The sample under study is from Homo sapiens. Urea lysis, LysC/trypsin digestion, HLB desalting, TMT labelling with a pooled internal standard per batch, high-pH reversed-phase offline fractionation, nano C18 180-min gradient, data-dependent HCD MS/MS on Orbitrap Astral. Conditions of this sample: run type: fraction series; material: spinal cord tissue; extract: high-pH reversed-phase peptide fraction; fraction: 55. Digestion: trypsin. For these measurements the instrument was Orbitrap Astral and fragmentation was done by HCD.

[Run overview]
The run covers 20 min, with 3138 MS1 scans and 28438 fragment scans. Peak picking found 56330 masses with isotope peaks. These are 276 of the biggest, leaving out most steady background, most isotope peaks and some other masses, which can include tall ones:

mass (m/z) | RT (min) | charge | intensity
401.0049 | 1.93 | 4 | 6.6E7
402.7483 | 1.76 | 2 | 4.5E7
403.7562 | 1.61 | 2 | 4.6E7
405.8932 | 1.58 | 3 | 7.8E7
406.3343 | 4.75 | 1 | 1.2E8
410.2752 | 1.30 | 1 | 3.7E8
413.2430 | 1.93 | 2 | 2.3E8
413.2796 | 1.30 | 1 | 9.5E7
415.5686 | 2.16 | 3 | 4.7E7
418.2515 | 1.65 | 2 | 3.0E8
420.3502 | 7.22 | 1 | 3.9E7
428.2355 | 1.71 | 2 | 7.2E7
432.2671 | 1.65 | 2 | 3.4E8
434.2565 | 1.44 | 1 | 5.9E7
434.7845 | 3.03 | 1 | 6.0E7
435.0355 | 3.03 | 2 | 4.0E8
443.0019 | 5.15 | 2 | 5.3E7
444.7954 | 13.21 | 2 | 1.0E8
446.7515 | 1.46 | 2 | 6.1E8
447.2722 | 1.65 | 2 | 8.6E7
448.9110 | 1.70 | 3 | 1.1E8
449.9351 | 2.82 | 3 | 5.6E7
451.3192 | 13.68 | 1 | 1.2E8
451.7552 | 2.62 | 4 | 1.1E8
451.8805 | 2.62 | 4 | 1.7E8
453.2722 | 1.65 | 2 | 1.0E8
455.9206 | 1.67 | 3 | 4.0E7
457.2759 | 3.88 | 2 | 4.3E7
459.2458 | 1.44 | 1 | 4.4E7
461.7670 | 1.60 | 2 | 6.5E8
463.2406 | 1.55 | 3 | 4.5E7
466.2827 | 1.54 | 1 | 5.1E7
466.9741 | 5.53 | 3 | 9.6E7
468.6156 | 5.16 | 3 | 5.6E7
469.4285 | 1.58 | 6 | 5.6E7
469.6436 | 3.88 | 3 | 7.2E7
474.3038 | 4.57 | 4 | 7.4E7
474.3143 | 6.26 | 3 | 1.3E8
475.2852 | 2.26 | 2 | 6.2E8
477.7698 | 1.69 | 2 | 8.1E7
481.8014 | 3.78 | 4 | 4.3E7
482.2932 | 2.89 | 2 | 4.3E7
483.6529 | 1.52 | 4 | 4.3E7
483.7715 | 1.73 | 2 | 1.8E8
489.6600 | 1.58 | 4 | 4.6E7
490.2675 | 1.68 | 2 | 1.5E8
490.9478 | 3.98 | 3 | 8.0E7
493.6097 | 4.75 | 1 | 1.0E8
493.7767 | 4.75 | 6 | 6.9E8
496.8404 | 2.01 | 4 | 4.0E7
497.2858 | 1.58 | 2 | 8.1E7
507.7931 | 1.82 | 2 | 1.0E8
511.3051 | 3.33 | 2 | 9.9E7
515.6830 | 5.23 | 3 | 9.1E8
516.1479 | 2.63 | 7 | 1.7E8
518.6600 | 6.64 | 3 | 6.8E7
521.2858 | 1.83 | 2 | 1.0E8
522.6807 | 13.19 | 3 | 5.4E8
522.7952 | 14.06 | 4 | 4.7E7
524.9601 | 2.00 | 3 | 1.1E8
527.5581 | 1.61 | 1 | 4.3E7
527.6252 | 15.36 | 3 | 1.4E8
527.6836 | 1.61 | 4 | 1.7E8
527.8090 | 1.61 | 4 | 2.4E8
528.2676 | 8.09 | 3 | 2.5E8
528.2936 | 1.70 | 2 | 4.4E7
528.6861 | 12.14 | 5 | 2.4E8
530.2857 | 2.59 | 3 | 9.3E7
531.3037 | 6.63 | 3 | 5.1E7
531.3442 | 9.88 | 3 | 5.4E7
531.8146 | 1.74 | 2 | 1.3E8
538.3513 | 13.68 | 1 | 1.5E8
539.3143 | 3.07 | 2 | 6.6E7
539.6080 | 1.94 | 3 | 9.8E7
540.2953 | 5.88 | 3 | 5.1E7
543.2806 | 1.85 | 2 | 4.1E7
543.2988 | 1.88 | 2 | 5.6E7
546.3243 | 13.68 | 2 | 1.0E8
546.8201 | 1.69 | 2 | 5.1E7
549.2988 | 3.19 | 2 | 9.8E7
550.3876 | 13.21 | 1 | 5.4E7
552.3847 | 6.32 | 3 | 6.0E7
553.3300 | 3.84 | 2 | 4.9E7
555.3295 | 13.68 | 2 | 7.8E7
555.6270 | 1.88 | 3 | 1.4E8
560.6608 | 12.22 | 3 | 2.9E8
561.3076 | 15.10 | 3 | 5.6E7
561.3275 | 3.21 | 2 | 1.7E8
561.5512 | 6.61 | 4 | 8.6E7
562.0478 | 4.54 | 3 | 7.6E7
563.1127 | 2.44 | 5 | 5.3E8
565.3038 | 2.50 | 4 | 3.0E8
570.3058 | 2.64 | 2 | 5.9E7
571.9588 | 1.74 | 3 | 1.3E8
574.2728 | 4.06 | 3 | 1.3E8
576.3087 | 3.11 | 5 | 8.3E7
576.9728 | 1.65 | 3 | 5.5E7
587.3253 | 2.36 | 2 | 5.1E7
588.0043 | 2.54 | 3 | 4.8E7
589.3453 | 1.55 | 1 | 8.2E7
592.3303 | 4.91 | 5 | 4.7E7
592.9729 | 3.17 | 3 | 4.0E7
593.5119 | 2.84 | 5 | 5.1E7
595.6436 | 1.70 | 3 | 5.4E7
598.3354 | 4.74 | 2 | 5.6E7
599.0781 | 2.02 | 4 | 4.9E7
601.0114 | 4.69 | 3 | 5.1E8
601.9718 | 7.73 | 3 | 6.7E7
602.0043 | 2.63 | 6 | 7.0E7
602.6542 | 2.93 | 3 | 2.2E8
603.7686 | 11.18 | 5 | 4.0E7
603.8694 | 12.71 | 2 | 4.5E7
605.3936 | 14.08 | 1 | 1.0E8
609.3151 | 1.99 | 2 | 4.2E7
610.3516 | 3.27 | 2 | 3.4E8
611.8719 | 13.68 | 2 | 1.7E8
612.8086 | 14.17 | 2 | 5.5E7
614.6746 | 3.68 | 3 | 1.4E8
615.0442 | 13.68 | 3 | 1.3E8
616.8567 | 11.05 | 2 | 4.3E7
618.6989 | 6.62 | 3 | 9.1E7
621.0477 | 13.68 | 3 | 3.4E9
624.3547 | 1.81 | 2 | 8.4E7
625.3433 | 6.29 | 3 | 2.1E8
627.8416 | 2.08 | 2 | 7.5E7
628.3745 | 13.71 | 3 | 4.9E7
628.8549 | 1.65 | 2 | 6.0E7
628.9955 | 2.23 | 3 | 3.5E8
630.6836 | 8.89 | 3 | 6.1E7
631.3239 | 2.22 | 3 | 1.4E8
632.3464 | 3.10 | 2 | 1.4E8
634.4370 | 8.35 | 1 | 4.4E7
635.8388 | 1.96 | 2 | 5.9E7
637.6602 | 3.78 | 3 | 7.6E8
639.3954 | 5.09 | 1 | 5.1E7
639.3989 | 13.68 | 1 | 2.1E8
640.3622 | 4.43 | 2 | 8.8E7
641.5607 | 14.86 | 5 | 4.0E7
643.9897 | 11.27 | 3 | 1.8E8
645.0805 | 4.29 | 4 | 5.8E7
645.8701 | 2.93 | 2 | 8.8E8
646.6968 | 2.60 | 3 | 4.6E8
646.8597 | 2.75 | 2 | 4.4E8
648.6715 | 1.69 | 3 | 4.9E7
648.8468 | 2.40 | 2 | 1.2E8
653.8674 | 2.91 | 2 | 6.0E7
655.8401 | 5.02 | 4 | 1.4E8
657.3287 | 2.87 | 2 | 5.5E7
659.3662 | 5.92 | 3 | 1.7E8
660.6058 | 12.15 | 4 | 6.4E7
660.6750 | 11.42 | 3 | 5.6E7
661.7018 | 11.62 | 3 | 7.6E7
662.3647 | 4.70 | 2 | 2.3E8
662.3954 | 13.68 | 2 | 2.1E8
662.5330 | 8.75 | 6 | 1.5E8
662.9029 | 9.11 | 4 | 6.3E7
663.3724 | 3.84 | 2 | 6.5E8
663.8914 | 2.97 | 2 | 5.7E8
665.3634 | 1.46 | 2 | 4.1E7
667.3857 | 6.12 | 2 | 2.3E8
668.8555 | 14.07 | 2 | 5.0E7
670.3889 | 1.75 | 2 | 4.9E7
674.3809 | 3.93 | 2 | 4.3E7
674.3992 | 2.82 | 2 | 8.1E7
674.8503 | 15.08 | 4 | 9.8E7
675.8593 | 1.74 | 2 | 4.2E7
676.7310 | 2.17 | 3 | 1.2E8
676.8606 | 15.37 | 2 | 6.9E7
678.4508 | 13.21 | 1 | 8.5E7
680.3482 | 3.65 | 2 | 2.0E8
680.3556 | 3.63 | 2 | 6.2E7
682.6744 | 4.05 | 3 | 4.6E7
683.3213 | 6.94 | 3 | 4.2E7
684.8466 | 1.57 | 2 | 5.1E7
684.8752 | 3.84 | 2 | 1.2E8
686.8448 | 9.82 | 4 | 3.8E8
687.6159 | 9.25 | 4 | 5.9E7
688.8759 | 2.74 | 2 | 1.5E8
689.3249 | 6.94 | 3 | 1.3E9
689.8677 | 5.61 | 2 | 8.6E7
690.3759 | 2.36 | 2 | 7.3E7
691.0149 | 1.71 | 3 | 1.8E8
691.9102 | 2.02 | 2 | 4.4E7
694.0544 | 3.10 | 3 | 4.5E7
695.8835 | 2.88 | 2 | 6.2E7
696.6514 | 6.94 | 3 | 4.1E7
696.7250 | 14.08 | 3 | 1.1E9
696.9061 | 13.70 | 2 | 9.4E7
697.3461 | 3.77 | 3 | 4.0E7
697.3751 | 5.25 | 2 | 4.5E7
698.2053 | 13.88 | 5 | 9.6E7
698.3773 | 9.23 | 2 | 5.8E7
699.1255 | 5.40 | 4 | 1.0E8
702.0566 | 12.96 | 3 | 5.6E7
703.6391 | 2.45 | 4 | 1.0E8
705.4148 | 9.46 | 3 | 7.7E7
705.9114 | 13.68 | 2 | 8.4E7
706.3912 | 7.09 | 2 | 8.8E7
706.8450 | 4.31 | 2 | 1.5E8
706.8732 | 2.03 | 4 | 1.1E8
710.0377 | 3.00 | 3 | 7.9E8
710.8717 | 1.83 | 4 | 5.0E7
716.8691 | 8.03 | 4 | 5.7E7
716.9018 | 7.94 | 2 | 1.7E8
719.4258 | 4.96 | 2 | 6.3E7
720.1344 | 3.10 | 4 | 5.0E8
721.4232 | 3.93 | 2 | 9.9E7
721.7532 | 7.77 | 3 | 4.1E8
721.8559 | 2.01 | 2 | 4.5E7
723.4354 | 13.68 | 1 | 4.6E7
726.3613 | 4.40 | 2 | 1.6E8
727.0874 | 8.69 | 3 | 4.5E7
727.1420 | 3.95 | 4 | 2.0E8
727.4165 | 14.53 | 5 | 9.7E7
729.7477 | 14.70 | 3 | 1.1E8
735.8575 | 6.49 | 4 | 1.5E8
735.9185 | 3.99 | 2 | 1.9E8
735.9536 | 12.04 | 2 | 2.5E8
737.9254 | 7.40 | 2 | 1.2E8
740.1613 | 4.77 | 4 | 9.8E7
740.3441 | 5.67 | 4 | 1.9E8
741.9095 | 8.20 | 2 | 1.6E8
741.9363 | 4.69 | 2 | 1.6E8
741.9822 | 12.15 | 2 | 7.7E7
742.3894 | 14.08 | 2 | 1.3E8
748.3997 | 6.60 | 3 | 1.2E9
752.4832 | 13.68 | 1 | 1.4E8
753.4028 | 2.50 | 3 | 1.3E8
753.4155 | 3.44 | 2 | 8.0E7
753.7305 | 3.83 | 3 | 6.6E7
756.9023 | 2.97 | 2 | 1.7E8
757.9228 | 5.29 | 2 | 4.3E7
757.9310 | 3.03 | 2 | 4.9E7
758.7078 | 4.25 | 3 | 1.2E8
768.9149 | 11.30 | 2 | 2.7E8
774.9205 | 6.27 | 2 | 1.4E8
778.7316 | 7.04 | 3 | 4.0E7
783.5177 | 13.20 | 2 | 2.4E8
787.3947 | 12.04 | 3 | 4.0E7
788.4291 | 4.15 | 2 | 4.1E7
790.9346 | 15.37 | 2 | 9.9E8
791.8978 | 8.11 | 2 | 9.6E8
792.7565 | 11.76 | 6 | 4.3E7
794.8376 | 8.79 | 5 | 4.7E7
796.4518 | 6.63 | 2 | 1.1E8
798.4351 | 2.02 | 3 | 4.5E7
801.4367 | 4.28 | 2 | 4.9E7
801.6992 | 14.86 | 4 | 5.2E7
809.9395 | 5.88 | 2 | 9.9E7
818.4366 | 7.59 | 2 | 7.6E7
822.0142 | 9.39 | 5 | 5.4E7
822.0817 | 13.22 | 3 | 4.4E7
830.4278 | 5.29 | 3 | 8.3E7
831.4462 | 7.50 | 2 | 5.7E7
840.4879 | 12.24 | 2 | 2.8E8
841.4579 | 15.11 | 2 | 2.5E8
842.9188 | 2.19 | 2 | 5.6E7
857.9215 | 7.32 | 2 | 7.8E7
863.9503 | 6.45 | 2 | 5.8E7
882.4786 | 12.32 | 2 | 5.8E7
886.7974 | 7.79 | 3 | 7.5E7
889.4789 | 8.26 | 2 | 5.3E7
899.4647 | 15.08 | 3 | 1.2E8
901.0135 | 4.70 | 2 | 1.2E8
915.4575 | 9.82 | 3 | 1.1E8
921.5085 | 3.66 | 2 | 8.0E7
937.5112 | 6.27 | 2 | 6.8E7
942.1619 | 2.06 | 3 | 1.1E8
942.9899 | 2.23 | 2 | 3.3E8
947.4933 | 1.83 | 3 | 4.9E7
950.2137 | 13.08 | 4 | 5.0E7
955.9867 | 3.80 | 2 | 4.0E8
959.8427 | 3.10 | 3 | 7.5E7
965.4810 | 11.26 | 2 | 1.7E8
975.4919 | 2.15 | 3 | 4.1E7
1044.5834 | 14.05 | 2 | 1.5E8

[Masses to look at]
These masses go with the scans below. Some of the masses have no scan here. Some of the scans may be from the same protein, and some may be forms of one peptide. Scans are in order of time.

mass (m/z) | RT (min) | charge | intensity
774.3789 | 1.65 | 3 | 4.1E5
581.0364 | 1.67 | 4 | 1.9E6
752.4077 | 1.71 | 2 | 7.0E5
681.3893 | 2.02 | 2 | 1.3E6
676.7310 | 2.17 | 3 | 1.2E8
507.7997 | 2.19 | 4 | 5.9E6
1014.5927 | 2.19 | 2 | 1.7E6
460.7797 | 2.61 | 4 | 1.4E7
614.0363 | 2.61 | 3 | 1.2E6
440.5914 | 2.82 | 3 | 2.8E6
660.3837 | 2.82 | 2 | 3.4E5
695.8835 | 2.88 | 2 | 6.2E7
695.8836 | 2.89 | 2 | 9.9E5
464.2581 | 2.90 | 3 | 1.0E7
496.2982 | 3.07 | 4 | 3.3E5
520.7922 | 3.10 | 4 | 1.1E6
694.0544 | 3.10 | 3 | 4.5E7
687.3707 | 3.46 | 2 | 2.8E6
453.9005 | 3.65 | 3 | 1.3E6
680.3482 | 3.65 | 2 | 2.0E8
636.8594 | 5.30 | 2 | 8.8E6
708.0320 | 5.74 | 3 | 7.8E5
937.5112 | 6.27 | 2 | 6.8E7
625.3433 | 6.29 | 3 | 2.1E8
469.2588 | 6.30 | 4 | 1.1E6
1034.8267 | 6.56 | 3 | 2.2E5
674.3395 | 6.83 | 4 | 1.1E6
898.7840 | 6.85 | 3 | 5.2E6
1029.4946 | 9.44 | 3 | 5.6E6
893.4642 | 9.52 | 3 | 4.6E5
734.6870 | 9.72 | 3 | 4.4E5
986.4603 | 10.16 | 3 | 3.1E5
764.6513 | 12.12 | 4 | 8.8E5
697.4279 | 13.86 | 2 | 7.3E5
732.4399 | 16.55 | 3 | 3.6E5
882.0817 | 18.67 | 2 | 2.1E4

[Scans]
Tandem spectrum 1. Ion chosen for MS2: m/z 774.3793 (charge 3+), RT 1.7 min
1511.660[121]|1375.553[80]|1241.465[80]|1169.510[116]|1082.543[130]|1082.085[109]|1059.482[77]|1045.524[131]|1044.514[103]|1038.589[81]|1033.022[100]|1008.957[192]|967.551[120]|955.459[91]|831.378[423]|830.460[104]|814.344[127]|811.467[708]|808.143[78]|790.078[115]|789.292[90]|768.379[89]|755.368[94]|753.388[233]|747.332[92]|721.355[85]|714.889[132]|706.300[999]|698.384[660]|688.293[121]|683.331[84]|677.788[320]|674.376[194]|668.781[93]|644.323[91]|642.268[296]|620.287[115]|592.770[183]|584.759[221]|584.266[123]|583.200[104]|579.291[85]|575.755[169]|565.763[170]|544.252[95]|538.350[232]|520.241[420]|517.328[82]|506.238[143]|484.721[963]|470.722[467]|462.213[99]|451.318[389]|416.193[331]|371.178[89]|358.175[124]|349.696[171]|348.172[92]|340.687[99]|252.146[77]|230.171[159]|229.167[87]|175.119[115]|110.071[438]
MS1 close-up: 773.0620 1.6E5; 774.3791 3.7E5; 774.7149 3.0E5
Assignments:
ion	m/z
y1	451.32
y2	538.35
y3	698.38
y3++	349.70
y4	811.47
y6	967.55
y7	1038.59
b4	831.38
b4++	416.19
b5++	484.72
b6++	520.24
b7++	584.76
b8++	642.27
b9++	677.79
b10++	706.30
y3-H2O++	340.69
b4-NH3	814.34
b7-H2O++	575.76
b9-H2O++	668.78
b11-NH3++	747.33
p-H2O+++	768.38
imm. H	110.07
Hits:
1) (tmtpro)-HNC(cam)DHAEDAGVIC(cam)SK(tmtpro): 99%
Protein: Scavenger receptor cysteine-rich type 1 protein M130 (CD163, Q86VB7)

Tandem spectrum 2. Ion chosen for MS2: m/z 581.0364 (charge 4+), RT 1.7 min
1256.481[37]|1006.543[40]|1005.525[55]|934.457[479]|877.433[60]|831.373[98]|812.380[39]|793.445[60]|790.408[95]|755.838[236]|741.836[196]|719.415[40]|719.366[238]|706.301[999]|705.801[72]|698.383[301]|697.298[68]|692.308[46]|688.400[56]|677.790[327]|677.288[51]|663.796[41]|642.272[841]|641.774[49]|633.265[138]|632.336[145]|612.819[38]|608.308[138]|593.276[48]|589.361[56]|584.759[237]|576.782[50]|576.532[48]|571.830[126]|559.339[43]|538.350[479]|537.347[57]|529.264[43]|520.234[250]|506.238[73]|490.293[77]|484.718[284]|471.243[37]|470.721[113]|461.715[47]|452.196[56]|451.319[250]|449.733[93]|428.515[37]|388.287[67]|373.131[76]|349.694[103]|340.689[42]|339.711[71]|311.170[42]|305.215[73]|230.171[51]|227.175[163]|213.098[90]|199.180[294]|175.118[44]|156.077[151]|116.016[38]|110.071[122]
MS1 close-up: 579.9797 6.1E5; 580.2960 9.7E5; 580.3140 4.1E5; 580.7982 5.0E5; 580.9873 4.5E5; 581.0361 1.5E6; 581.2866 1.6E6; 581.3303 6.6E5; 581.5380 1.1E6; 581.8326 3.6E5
Same neutral mass as scan 1, in a different charge state and at about the same time. Shared peaks include that scan's b7++, b8++, b9++, b10++, y1, y2, y3 and y3++.
Assignments:
ion	m/z
y1	451.32
y2	538.35
y3	698.38
y3++	349.69
y14++++	470.72
b4	831.37
b5++	484.72
b6++	520.23
b7++	584.76
b8++	642.27
b8+++	428.52
b9++	677.79
b9+++	452.20
b10++	706.30
b11++	755.84
b12++	812.38
y3-H2O++	340.69
b8-H2O++	633.27
b10-H2O++	697.30
p-H2O++++	576.53
p-NH3++++	576.78
imm. H	110.07
intact tag	305.22
Hits:
1) (tmtpro)-HNC(cam)DHAEDAGVIC(cam)SK(tmtpro): 99%
Protein: Scavenger receptor cysteine-rich type 1 protein M130 (CD163, Q86VB7)

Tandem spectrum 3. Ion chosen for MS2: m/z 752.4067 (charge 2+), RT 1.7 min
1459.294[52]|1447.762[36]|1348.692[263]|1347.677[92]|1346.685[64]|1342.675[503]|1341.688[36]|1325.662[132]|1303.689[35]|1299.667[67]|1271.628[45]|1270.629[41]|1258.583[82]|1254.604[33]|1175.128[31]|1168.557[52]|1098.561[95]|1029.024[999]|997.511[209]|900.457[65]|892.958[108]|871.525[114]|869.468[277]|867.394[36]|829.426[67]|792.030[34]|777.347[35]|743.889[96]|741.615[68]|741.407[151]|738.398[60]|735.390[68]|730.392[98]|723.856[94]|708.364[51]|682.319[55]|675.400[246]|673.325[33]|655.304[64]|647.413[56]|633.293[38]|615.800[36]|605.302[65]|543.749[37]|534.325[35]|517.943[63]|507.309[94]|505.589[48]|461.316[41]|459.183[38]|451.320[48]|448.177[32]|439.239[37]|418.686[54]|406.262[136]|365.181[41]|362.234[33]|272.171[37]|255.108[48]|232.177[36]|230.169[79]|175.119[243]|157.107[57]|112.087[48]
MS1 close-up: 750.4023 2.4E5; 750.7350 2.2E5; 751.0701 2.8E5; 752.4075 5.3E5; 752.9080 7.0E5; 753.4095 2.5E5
Assignments:
ion	m/z
y1	175.12
y5	633.29
y7	829.43
y8	900.46
y9	997.51
y10	1098.56
b1	406.26
b2	507.31
b4	675.40
b6	871.53
p-NH3++	743.89
internal NQTD	459.18
internal PVNQTD	655.30
imm. R-NH3	112.09
Hits:
1) (tmtpro)-TTPAPVNQTDR: 99%
Protein: Neuron navigator 1 (NAV1, Q8NEY1)

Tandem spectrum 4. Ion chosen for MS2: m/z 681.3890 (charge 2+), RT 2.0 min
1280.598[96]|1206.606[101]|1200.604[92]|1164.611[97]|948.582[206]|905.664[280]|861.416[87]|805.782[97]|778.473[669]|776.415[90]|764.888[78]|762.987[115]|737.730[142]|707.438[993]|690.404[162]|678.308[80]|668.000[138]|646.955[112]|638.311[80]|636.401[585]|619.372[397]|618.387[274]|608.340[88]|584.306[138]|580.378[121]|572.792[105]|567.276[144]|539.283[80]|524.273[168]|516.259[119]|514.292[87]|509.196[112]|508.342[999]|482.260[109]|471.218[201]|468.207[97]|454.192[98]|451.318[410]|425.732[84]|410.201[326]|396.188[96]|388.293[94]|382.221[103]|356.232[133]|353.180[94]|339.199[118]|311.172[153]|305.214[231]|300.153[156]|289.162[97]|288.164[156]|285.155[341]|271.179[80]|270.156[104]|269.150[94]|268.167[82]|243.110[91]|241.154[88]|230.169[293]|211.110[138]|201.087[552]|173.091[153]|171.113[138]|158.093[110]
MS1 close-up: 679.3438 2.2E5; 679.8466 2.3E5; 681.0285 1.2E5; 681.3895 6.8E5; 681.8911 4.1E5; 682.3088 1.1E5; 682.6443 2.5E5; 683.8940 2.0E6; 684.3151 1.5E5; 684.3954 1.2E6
Assignments:
ion	m/z
y1	451.32
y2	508.34
y3	636.40
y4	707.44
y5	778.47
y7	948.58
b2	201.09
b3	300.15
b5	471.22
b6	584.31
y3-H2O	618.39
y3-NH3	619.37
y4-NH3	690.40
b4-H2O	396.19
b5-NH3	454.19
b6-NH3	567.28
b7-NH3	638.31
a2	173.09
internal GL	171.11
internal NGL	285.16
intact tag	305.21
Hits:
1) AEVNGLAAQGK(tmtpro): 99%
Protein: Fructose-bisphosphate aldolase C (ALDOC, P09972)

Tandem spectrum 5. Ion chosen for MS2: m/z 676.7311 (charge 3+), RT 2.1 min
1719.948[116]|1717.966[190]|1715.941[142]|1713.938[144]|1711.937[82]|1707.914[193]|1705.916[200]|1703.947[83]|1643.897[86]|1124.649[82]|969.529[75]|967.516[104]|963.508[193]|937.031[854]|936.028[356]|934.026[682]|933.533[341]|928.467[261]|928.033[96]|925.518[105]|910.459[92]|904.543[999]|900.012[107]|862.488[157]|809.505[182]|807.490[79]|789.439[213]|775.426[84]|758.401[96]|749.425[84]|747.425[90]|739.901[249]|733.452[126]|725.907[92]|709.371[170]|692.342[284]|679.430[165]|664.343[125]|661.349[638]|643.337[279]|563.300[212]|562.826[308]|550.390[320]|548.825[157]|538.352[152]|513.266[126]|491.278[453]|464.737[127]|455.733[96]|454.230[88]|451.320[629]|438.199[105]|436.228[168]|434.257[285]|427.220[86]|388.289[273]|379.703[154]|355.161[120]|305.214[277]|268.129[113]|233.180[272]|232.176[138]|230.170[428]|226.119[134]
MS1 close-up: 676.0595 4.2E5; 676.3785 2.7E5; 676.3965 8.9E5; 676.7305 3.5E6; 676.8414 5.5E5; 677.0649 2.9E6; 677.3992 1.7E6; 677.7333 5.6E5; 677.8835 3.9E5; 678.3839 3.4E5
Assignments:
ion	m/z
y1	451.32
y2	550.39
y3	679.43
y4	807.49
y5	904.54
y7++	733.45
b1	434.26
b2	563.30
b3	692.34
b4	1124.65
b4++	562.83
b7++	739.90
b8++	789.44
a3	664.34
internal PQE	355.16
internal PQEV	454.23
intact tag	305.21
Hits:
1) (tmtpro)-EEEK(tmtpro)PQEVK(tmtpro): 99%
Protein: Neurofilament heavy polypeptide (NEFH, P12036)

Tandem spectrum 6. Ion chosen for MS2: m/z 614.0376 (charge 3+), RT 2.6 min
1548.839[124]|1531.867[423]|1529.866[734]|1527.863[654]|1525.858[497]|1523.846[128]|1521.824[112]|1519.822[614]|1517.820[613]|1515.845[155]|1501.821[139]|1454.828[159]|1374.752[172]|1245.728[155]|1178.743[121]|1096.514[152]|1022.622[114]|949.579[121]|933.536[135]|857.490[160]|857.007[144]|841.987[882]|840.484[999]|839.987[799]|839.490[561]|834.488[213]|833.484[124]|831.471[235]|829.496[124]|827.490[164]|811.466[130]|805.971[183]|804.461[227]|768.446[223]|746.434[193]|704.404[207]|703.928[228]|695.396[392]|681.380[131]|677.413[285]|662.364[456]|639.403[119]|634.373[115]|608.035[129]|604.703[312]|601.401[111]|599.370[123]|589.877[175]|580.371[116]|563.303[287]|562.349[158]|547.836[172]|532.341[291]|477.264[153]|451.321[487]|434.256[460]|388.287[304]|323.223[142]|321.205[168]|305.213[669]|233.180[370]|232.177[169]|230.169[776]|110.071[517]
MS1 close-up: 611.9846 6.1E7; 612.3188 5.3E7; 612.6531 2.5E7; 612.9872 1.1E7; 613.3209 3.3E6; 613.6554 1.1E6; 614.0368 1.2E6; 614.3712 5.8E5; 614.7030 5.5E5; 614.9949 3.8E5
Assignments:
ion	m/z
y1	451.32
y2	580.37
y3	677.41
y4	746.43
y5	1178.74
y5++	589.88
y6++	639.40
y7++	703.93
b1	434.26
b2	563.30
b3	662.36
b4++	547.84
b7++	695.40
y2-H2O	562.35
a3	634.37
p-H2O+++	608.04
internal VK(tmtpro)S(-h2o)	601.40
intact tag	305.21
Hits:
1) (tmtpro)-EEVK(tmtpro)S(-h2o)PEK(tmtpro): 90%
Protein: Neurofilament heavy polypeptide (NEFH, P12036)

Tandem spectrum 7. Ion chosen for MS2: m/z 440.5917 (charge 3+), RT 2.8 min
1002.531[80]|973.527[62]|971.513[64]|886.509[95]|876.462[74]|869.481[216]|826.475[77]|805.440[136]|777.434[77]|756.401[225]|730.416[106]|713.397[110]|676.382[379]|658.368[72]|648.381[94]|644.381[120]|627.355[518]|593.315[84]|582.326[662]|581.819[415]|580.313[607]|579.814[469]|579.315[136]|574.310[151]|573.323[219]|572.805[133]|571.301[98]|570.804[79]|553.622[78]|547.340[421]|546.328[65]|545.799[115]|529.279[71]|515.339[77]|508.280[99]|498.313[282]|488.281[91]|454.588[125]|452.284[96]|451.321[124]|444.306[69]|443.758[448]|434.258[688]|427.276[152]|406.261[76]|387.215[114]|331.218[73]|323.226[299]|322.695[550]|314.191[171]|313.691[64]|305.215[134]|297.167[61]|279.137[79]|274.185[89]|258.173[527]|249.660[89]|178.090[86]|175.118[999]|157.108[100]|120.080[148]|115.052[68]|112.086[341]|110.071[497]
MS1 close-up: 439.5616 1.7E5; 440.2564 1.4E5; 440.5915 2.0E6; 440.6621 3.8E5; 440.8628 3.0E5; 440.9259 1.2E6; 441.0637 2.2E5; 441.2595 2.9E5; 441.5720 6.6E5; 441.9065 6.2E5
Assignments:
ion	m/z
y1	175.12
y2	331.22
y3	444.31
y4	515.34
y4++	258.17
y5	644.38
y5++	322.70
y6++	387.22
y7	886.51
y7++	443.76
b1	434.26
b2	547.34
b3	676.38
b5	876.46
b7++	573.32
y1-H2O	157.11
y2-NH3	314.19
y3-NH3	427.28
y4-NH3	498.31
y4-NH3++	249.66
y5-NH3	627.36
y5-H2O++	313.69
y6-NH3	756.40
y7-NH3	869.48
b3-H2O	658.37
a1	406.26
a3	648.38
imm. R-NH3	112.09
intact tag	305.22
Hits:
1) (tmtpro)-ELEEALRR: 90%
Protein: Synemin (SYNM, O15061) (or a close relative)

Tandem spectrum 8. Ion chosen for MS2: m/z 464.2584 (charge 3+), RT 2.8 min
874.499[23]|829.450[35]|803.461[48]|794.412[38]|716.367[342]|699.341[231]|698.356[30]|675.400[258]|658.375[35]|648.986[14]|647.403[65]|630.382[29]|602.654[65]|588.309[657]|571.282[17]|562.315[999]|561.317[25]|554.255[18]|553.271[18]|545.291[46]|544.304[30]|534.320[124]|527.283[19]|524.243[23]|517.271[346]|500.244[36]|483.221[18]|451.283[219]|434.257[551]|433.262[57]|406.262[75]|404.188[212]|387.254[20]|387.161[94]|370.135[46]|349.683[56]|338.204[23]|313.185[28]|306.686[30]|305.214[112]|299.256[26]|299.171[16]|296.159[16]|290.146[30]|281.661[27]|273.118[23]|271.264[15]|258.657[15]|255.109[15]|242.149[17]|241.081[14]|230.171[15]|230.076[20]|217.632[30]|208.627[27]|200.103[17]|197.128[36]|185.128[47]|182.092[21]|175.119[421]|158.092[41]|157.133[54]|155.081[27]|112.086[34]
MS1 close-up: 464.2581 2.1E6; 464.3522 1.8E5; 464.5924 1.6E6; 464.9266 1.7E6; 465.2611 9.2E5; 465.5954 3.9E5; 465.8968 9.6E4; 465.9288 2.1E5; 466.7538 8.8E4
Assignments:
ion	m/z
y1	175.12
y2	290.15
y3	404.19
y4	517.27
y5	588.31
y6	716.37
y7	829.45
b1	434.26
b2	562.32
b3	675.40
b4	803.46
b5	874.50
y1-NH3	158.09
y2-NH3	273.12
y3-NH3	387.16
y4-NH3	500.24
y5-NH3	571.28
y6-H2O	698.36
y6-NH3	699.34
y6-H2O++	349.68
b2-H2O	544.30
b2-NH3	545.29
b3-NH3	658.38
a1	406.26
a2	534.32
a3	647.40
internal AL-CO	157.13
internal AL	185.13
internal QA	200.10
internal ND	230.08
internal QL	242.15
internal ALN	299.17
internal LQA	313.19
imm. R-NH3	112.09
intact tag	305.21
Hits:
1) (tmtpro)-EQLQALNDR: 99%
Protein: Neurofilament heavy polypeptide (NEFH, P12036)

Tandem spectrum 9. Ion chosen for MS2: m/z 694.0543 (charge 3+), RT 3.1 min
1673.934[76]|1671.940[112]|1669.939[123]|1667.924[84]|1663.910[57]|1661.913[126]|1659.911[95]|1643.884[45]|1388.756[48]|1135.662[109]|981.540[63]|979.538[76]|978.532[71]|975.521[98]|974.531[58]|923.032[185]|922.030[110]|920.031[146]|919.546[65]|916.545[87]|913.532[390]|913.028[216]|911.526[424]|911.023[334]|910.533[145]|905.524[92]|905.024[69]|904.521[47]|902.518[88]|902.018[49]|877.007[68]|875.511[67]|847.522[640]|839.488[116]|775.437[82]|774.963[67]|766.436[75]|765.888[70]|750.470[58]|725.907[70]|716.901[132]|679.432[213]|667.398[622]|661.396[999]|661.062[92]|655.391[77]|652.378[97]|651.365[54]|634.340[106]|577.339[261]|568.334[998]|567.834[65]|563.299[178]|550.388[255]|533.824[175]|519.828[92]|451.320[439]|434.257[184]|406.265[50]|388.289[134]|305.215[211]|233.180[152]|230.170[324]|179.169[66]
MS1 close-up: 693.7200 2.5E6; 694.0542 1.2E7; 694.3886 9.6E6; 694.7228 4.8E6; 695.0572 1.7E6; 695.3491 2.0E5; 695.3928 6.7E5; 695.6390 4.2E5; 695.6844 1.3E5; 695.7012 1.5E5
Assignments:
ion	m/z
y1	451.32
y2	550.39
y3	679.43
y4	750.47
y5	847.52
b1	434.26
b2	563.30
b3	634.34
b4++	533.82
b8++	765.89
y6-H3PO4	916.55
y9-H3PO4++	774.96
b5-H3PO4	1135.66
b5-H3PO4++	568.33
b7-H3PO4++	652.38
b8-H3PO4++	716.90
b9-H3PO4++	766.44
a1	406.27
p-H3PO4+++	661.40
intact tag	305.22
Hits:
1) (tmtpro)-EEAK(tmtpro)S(ph)PAEVK(tmtpro): 99%
Protein: Neurofilament heavy polypeptide (NEFH, P12036)

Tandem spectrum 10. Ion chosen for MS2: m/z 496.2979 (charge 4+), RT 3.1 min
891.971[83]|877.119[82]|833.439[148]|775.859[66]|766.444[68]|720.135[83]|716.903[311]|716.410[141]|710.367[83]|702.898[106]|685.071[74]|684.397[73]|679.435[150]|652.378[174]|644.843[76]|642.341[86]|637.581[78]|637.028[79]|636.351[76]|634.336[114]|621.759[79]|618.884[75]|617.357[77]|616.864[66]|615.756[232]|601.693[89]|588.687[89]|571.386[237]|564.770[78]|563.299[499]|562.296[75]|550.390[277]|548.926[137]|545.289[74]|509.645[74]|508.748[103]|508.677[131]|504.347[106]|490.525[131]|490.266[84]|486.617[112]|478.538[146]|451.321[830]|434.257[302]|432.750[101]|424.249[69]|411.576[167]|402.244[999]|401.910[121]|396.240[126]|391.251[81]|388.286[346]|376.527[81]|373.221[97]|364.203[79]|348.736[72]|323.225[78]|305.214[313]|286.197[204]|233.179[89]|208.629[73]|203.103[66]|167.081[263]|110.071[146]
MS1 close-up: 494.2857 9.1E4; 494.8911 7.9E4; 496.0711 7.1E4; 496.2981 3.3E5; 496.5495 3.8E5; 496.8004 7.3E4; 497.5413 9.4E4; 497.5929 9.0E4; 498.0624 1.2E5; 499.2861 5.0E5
Relative to scan 9, this peptide measures about 97.98 Da lighter. Shared peaks include scan 9's b1, b2, b3, y1, y2 and y3. Moved by the same mass, divided by the ion's charge: scan 9's b8++ to 716.90.
Assignments:
ion	m/z
y1	451.32
y2	550.39
y3	679.44
b1	434.26
b2	563.30
b3	634.34
b6++	616.86
b7++	652.38
b8++	716.90
b9++	766.44
b2-H2O	545.29
intact tag	305.21
Hits:
1) (tmtpro)-EEAK(tmtpro)S(-h2o)PAEVK(tmtpro): 85%
Protein: Neurofilament heavy polypeptide (NEFH, P12036)

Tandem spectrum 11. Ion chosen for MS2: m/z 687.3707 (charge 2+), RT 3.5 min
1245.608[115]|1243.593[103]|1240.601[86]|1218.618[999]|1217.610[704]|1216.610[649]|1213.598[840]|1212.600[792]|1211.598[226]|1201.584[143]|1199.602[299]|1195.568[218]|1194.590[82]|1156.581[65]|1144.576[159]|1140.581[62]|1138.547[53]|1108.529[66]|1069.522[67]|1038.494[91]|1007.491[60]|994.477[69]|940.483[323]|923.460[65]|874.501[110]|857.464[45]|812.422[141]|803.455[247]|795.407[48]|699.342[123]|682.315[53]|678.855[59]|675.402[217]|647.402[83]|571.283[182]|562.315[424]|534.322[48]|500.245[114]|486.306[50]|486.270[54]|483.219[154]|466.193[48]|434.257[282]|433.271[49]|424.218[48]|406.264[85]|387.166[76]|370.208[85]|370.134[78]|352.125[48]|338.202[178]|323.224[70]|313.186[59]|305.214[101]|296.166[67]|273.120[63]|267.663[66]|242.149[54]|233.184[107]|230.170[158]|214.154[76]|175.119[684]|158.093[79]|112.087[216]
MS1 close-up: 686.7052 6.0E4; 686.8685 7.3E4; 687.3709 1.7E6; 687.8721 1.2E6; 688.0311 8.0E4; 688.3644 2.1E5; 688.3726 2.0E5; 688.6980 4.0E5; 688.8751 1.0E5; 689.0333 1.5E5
Compared with scan 8, the neutral mass is about 17.03 Da lighter. Shared peaks include that scan's b1, b2, b3, b4, b5 and y1. Moved by the same mass: that scan's y3 to 387.17, y4 to 500.25, y5 to 571.28, y6 to 699.34, y7 to 812.42.
Assignments:
ion	m/z
y1	175.12
y3	387.17
y4	500.25
y5	571.28
y6	699.34
y7	812.42
y8	940.48
b1	434.26
b2	562.32
b3	675.40
b4	803.46
b5	874.50
y1-NH3	158.09
y2-NH3	273.12
y3-NH3	370.13
y4-NH3	483.22
y6-NH3	682.32
y7-NH3	795.41
y8-NH3	923.46
b5-NH3	857.46
a1	406.26
a2	534.32
a3	647.40
p-NH3++	678.86
internal LQA	313.19
internal QLQ	370.21
imm. R-NH3	112.09
intact tag	305.21
Hits:
1) (tmtpro)-EQLQALN(-nh3)DR: 70%
Protein: Neurofilament heavy polypeptide (NEFH, P12036), if the peptide is right

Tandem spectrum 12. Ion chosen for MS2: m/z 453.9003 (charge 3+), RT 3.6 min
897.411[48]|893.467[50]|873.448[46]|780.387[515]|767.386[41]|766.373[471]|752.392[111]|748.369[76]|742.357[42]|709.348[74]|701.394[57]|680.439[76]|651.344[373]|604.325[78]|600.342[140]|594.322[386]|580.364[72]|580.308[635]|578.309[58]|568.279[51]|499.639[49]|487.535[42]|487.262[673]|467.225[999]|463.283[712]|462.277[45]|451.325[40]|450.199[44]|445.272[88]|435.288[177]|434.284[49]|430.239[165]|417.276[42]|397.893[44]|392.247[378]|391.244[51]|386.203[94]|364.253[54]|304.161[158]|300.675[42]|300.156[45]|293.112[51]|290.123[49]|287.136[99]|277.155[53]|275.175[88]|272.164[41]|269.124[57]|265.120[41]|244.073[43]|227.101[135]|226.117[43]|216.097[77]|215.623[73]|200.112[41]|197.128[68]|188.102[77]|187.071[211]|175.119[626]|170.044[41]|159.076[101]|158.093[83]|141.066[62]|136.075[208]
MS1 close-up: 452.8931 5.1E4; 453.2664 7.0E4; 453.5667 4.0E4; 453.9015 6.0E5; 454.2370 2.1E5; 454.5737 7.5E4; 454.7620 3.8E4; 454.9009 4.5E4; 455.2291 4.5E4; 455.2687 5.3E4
Assignments:
ion	m/z
y1	175.12
y2	304.16
y3	467.23
y4	580.31
y5	709.35
y6	766.37
y7	897.41
b1	392.25
b2	463.28
b3	594.32
b4	651.34
b5	780.39
b6	893.47
y1-NH3	158.09
y2-NH3	287.14
y3-NH3	450.20
b2-H2O	445.27
a1	364.25
a2	435.29
a5	752.39
internal GE-CO	159.08
internal GE	187.07
internal YE-CO	265.12
internal LY	277.16
internal YE	293.11
internal GEL	300.16
imm. Y	136.08
Hits:
1) (tmtpro)-SAMGELYER: 99%
Protein: Neurofilament heavy polypeptide (NEFH, P12036)

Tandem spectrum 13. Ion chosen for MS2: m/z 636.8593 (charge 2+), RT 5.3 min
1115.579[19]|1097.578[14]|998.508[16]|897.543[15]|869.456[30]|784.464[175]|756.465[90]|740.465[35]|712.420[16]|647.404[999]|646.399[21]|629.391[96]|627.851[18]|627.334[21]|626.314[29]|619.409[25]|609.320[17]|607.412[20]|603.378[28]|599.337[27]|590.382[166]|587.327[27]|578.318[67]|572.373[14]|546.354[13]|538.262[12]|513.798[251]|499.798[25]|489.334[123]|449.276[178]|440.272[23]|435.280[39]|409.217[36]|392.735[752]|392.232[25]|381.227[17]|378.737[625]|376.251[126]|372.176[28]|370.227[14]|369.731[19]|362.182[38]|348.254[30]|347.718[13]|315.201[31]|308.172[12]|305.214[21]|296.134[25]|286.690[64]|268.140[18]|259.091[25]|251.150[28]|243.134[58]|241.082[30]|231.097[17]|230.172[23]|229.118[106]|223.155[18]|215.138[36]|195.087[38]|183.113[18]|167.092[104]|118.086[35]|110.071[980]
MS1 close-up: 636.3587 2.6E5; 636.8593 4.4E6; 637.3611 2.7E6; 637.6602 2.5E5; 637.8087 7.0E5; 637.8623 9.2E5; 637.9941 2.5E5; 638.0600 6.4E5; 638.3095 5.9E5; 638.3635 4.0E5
Assignments: no assignments
Hits: no reliable match

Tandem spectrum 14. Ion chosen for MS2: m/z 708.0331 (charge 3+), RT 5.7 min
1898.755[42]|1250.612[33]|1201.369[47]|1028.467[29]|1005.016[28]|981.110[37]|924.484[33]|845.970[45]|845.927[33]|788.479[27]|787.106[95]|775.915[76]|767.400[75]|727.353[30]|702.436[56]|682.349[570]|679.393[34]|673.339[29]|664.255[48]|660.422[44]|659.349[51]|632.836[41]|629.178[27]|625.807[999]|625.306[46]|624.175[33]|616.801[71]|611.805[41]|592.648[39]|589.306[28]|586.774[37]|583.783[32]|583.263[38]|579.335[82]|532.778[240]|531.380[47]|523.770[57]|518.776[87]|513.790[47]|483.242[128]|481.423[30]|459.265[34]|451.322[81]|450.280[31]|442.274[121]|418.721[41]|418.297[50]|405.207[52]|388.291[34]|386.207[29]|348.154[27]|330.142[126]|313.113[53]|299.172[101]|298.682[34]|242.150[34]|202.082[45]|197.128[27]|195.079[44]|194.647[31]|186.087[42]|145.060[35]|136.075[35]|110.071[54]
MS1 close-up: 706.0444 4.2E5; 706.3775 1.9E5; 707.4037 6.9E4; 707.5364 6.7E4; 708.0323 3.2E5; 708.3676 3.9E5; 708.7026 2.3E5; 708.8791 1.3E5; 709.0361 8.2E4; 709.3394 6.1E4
Assignments:
ion	m/z
y4	348.15
b1	442.27
b2	579.34
b4++	418.72
b5++	483.24
b6++	532.78
b8	1250.61
b8++	625.81
b9++	682.35
b11++	767.40
y2-H2O	145.06
y3-H2O	202.08
y4-H2O	330.14
b6-H2O++	523.77
b8-H2O++	616.80
b9-H2O++	673.34
a3	679.39
internal GQ	186.09
internal QI	242.15
internal LGQ	299.17
imm. H	110.07
Hits:
1) (tmtpro)-HHQEEVGELLGQIQGSG: 99%
Protein: Neurofilament heavy polypeptide (NEFH, P12036)

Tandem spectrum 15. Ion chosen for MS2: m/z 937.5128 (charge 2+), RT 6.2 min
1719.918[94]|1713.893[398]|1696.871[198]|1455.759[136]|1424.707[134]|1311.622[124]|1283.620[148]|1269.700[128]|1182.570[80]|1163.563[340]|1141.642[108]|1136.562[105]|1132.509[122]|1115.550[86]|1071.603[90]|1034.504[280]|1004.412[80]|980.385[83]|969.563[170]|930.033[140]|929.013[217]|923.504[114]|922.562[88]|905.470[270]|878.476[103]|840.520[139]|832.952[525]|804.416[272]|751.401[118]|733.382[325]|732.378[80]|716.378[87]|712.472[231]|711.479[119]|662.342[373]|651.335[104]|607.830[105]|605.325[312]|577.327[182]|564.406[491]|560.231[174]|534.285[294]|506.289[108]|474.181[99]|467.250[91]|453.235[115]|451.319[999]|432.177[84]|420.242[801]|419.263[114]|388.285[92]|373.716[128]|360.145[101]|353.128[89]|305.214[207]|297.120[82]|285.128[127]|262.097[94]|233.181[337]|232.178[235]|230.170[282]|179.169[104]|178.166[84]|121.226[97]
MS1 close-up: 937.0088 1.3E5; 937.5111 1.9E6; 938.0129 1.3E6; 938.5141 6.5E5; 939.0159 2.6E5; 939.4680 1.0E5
Assignments:
ion	m/z
y1	451.32
y2	564.41
y3	711.48
y4	840.52
y5	969.56
y7	1141.64
y9	1269.70
b1	420.24
b2	534.29
b3	605.33
b4	662.34
b5	733.38
b6	804.42
b7	905.47
b8	1034.50
b9	1163.56
a2	506.29
a3	577.33
p-NH3++	929.01
intact tag	305.21
Hits:
1) (tmtpro)-DNAGAATEEFIK(tmtpro): 99%
Protein: Fructose-bisphosphate aldolase C (ALDOC, P09972)

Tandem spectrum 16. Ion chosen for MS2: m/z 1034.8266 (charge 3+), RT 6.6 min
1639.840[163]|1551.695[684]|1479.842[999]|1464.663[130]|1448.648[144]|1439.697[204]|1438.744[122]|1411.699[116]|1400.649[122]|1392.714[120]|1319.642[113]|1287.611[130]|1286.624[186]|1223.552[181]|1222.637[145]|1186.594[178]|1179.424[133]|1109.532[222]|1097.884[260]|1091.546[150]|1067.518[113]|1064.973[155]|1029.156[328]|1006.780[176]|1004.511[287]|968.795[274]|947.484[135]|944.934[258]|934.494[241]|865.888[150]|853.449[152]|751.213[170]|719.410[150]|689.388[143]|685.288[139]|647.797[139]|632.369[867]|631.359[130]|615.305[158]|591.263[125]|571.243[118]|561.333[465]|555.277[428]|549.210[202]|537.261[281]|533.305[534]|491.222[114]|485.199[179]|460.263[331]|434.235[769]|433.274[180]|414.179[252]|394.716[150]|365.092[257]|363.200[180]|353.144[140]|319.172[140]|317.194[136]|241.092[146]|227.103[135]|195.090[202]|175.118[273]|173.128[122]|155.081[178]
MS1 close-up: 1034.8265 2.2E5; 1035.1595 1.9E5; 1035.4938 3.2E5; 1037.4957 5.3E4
Assignments:
ion	m/z
y1	175.12
y3	363.20
y4	434.24
y5	533.31
y14	1464.66
y15	1551.70
b2	433.27
b4	561.33
b5	632.37
b6	719.41
b10	1109.53
b11	1222.64
y13-CH4SO	1286.62
b9-H2O	1004.51
b10-H2O	1091.55
b12-H2O	1319.64
p-NH3+++	1029.16
Hits:
1) (tmtpro)-GAGAASSTDSLDTLSNGPEGC(cam)M(ox)VAVATSR: 90%
Protein: Neurofilament heavy polypeptide (NEFH, P12036)

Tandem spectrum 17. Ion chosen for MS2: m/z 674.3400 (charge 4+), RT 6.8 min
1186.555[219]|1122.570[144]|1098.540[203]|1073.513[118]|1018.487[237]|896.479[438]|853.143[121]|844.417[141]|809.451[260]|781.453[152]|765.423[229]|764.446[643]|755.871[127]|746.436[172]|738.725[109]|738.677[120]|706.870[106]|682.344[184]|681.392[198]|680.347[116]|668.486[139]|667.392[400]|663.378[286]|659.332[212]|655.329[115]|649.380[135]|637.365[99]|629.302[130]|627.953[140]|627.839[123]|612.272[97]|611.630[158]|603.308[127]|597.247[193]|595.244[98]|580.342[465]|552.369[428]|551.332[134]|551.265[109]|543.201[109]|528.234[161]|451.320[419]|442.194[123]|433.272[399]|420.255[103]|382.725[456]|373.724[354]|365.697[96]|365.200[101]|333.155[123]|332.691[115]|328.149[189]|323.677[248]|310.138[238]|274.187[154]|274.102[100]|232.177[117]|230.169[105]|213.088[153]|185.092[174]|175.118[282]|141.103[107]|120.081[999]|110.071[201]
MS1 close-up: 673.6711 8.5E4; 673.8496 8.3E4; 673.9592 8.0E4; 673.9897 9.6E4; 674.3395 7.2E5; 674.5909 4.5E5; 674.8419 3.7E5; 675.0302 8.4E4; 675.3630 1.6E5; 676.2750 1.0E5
Assignments:
ion	m/z
y1	451.32
y2	552.37
y3	667.39
y4	764.45
y4++	382.73
b1	433.27
b2	580.34
b3	681.39
b4	809.45
b5	896.48
b7	1122.57
y3-H2O	649.38
y4-H2O	746.44
y4-H2O++	373.72
b3-H2O	663.38
a4	781.45
internal SP	185.09
internal PD	213.09
internal SAD	274.10
internal PET-H2O	310.14
internal PET	328.15
internal QSPE	442.19
imm. F	120.08
Hits:
1) (tmtpro)-QFTQSPETEASADSFPDTK(tmtpro): 99%
Protein: Synemin (SYNM, O15061)

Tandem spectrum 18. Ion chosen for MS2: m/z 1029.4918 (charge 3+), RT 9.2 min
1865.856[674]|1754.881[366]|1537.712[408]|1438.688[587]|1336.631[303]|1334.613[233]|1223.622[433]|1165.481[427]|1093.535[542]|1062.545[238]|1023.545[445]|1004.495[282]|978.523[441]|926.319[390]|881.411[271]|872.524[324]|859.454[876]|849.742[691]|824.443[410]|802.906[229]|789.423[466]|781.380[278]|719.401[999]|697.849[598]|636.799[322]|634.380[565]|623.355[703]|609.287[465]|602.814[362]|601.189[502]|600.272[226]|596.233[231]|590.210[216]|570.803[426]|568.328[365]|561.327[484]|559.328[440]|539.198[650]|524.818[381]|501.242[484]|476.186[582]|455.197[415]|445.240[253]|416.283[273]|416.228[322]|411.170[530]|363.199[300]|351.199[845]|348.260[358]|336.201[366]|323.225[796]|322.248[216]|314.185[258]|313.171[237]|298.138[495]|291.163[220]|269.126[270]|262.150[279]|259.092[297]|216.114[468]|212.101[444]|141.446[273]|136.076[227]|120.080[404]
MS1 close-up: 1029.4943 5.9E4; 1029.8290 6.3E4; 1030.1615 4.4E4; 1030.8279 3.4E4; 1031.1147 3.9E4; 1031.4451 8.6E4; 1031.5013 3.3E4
Compared with scan 16, this peptide measures about 16.00 Da lighter. Recurring here: scan 16's b4, b6 and y3.
Assignments:
ion	m/z
y2	262.15
y3	363.20
y13	1334.61
b4	561.33
b6	719.40
b13	1438.69
y4-H2O	416.23
b9-H2O	1004.50
Hits:
1) (tmtpro)-GAGAASSTDSLDTLSNGPEGC(cam)MVAVATSR: 60%
Protein: Neurofilament heavy polypeptide (NEFH, P12036), if the peptide is right

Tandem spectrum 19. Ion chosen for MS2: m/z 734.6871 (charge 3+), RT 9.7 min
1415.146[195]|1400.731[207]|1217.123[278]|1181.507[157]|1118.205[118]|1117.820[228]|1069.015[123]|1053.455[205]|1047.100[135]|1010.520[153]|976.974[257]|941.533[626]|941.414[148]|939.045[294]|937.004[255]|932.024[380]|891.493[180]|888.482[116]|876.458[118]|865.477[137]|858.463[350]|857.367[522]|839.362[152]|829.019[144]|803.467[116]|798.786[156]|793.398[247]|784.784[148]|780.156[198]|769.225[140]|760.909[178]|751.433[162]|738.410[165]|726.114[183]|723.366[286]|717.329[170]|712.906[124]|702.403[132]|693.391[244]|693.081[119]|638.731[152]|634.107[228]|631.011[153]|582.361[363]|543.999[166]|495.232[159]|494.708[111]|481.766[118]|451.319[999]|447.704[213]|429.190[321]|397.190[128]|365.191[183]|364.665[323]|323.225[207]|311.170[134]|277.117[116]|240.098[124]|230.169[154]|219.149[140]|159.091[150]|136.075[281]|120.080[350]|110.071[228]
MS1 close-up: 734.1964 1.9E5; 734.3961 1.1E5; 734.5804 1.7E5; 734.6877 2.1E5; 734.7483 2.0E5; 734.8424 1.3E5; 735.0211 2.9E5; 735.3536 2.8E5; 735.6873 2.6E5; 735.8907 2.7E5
Assignments:
ion	m/z
y1	451.32
y2	582.36
y4	858.46
b4	857.37
y3-H2O	693.39
b4-H2O	839.36
b6-CH4SO	1053.46
b7-CH4SO	1181.51
imm. F	120.08
Hits:
1) (tmtpro)-M(ox)EM(ox)EMEQVFEMK(tmtpro): 90%
Protein: Septin-7 (SEPTIN7, Q16181)

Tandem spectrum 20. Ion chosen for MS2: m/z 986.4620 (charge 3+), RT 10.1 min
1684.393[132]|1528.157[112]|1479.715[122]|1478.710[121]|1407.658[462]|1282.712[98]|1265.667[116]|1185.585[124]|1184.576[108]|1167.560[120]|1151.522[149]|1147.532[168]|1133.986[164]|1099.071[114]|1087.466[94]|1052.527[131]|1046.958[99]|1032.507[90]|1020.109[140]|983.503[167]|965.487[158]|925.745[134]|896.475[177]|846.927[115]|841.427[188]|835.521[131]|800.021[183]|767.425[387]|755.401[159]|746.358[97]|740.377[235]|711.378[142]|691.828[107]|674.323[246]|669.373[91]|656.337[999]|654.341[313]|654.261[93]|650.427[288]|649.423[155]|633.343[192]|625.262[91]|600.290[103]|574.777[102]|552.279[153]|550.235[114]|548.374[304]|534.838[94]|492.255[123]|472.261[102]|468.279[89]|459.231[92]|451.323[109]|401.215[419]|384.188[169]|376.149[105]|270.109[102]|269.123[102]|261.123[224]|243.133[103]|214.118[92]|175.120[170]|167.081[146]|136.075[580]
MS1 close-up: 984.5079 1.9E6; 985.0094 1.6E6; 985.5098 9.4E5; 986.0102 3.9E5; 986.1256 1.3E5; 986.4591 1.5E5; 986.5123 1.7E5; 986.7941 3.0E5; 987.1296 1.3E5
Assignments:
ion	m/z
y1	175.12
y3	401.22
y4	472.26
y6	656.34
y7	755.40
y9	1032.51
y10	1147.53
y12	1407.66
y13	1478.71
b1	468.28
b3	654.34
b4	767.43
b5	896.48
b6	983.50
b8	1184.58
y3-NH3	384.19
b6-H2O	965.49
b7-H2O	1052.53
b8-NH3	1167.56
internal IE	243.13
internal PY	261.12
internal PYD	376.15
imm. Y	136.08
b8 13C	1185.59
y13 13C	1479.72
Hits:
1) (tmtpro)-YADIESSNYMAPYDNYVPSAPER as its M+1 isotope: 99%
Protein: Platelet-derived growth factor receptor beta (PDGFRB, P09619)

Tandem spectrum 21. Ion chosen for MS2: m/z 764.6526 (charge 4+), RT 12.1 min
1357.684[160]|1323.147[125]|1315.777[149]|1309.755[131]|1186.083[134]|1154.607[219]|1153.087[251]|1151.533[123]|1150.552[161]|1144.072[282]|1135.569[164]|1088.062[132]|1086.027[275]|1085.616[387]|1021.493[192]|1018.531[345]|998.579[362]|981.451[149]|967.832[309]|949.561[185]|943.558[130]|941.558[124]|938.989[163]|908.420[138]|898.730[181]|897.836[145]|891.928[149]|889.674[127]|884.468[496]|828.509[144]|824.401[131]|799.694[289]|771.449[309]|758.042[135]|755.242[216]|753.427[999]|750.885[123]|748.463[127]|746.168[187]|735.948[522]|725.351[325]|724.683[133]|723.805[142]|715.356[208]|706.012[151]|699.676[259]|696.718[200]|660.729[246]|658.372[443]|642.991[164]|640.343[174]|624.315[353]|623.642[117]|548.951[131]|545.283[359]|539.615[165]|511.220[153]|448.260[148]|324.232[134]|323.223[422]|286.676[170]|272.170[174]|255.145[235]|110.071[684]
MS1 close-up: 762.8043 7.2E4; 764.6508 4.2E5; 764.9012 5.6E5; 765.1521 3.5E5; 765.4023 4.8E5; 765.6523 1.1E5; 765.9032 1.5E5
Assignments: no assignments
Hits: no confident match

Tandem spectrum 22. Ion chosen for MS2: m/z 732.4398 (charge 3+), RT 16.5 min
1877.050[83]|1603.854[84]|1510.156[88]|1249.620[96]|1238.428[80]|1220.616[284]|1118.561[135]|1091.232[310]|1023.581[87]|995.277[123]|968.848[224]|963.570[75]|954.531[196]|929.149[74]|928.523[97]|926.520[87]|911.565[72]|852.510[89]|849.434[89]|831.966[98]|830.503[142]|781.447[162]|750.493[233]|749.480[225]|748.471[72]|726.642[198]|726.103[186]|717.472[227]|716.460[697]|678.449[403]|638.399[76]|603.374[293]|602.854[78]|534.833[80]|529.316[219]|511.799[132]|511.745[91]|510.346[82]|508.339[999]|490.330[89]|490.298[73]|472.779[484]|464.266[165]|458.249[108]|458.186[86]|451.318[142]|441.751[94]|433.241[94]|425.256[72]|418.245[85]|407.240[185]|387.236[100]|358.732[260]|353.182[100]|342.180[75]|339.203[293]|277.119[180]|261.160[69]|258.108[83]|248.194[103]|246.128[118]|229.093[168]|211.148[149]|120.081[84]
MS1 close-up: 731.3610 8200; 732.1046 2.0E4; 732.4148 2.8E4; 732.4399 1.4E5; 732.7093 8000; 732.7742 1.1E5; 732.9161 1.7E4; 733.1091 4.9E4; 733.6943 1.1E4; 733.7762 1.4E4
Assignments:
ion	m/z
y1	451.32
y2	508.34
y4	678.45
y5	749.48
b2	490.30
b3	603.37
b4	716.46
b5	830.50
y2-H2O	490.33
imm. F	120.08
Hits:
1) (tmtpro)-ANLINNIFELAGLGK(tmtpro): 99%
Protein: Leucyl-cystinyl aminopeptidase (LNPEP, Q9UIQ6)

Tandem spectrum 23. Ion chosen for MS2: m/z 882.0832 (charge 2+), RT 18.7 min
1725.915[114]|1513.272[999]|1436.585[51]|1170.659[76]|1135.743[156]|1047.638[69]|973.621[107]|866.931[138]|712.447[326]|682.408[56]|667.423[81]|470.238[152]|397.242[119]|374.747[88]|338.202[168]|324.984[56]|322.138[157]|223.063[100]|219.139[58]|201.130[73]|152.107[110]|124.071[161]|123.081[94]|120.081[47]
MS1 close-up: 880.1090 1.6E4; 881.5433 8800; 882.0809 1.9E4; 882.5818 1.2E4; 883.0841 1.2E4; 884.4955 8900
Assignments: no assignments
Hits: not identified

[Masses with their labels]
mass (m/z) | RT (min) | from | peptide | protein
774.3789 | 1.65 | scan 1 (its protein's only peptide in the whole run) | (tmtpro)-HNC(cam)DHAEDAGVIC(cam)SK(tmtpro) | CD163 (rests on one peptide)
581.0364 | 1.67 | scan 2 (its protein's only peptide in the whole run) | (tmtpro)-HNC(cam)DHAEDAGVIC(cam)SK(tmtpro) | CD163 (rests on one peptide)
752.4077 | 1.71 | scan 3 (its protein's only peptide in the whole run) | (tmtpro)-TTPAPVNQTDR | NAV1 (rests on one peptide)
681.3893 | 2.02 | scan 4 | AEVNGLAAQGK(tmtpro) | ALDOC
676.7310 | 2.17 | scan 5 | (tmtpro)-EEEK(tmtpro)PQEVK(tmtpro) | NEFH
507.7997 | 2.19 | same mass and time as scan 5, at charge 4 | (tmtpro)-EEEK(tmtpro)PQEVK(tmtpro) | NEFH
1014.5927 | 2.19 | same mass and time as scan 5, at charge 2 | (tmtpro)-EEEK(tmtpro)PQEVK(tmtpro) | NEFH
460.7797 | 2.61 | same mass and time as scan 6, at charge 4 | (tmtpro)-EEVK(tmtpro)S(-h2o)PEK(tmtpro) | NEFH
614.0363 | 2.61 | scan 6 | (tmtpro)-EEVK(tmtpro)S(-h2o)PEK(tmtpro) | NEFH
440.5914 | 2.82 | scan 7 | (tmtpro)-ELEEALRR | SYNM (or a close relative)
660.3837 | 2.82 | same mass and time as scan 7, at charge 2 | (tmtpro)-ELEEALRR | SYNM (or a close relative)
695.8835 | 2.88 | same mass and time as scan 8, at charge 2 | (tmtpro)-EQLQALNDR | NEFH
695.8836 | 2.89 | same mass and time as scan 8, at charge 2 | (tmtpro)-EQLQALNDR | NEFH
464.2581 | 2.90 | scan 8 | (tmtpro)-EQLQALNDR | NEFH
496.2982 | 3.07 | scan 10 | (tmtpro)-EEAK(tmtpro)S(-h2o)PAEVK(tmtpro) | NEFH
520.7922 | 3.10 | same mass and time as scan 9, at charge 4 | (tmtpro)-EEAK(tmtpro)S(ph)PAEVK(tmtpro) | NEFH
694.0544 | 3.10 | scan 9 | (tmtpro)-EEAK(tmtpro)S(ph)PAEVK(tmtpro) | NEFH
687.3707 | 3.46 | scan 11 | (tmtpro)-EQLQALN(-nh3)DR (uncertain) | NEFH, if the peptide is right
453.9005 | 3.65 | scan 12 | (tmtpro)-SAMGELYER | NEFH
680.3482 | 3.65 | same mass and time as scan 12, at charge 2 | (tmtpro)-SAMGELYER | NEFH
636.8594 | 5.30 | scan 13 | unlabelled | -
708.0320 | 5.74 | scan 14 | (tmtpro)-HHQEEVGELLGQIQGSG | NEFH
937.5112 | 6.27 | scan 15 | (tmtpro)-DNAGAATEEFIK(tmtpro) | ALDOC
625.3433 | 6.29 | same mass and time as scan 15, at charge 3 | (tmtpro)-DNAGAATEEFIK(tmtpro) | ALDOC
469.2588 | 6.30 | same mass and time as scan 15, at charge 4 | (tmtpro)-DNAGAATEEFIK(tmtpro) | ALDOC
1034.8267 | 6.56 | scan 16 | (tmtpro)-GAGAASSTDSLDTLSNGPEGC(cam)M(ox)VAVATSR | NEFH
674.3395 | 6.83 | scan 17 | (tmtpro)-QFTQSPETEASADSFPDTK(tmtpro) | SYNM
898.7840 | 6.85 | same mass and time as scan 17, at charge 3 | (tmtpro)-QFTQSPETEASADSFPDTK(tmtpro) | SYNM
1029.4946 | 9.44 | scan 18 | (tmtpro)-GAGAASSTDSLDTLSNGPEGC(cam)MVAVATSR (uncertain) | NEFH, if the peptide is right
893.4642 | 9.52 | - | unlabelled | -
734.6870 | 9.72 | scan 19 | (tmtpro)-M(ox)EM(ox)EMEQVFEMK(tmtpro) | SEPTIN7
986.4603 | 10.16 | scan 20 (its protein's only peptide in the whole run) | (tmtpro)-YADIESSNYMAPYDNYVPSAPER as its M+1 isotope | PDGFRB (rests on one peptide)
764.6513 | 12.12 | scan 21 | unlabelled | -
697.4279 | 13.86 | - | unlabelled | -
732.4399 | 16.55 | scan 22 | (tmtpro)-ANLINNIFELAGLGK(tmtpro) | LNPEP
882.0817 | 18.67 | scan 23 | unlabelled | -

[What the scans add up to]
- Scans 4 and 15: 2 peptides of Fructose-bisphosphate aldolase C (ALDOC, P09972). These scans cover residues 319-330 and 332-342 of its 364 residues.
- Scans 5, 6, 8, 9, 10, 12, 14 and 16: 7 peptides of Neurofilament heavy polypeptide (NEFH, P12036). These scans cover residues 67-95, 99-107, 140-148, 233-249, 536-545, 791-798 and 826-834 of its 1020 residues. Scans 11 and 18 may belong here too.
- Scans 7 and 17: 2 peptides of Synemin (SYNM, O15061). These scans cover residues 208-215 and 649-667 of its 1565 residues. 1 of the peptides could also come from a close relative.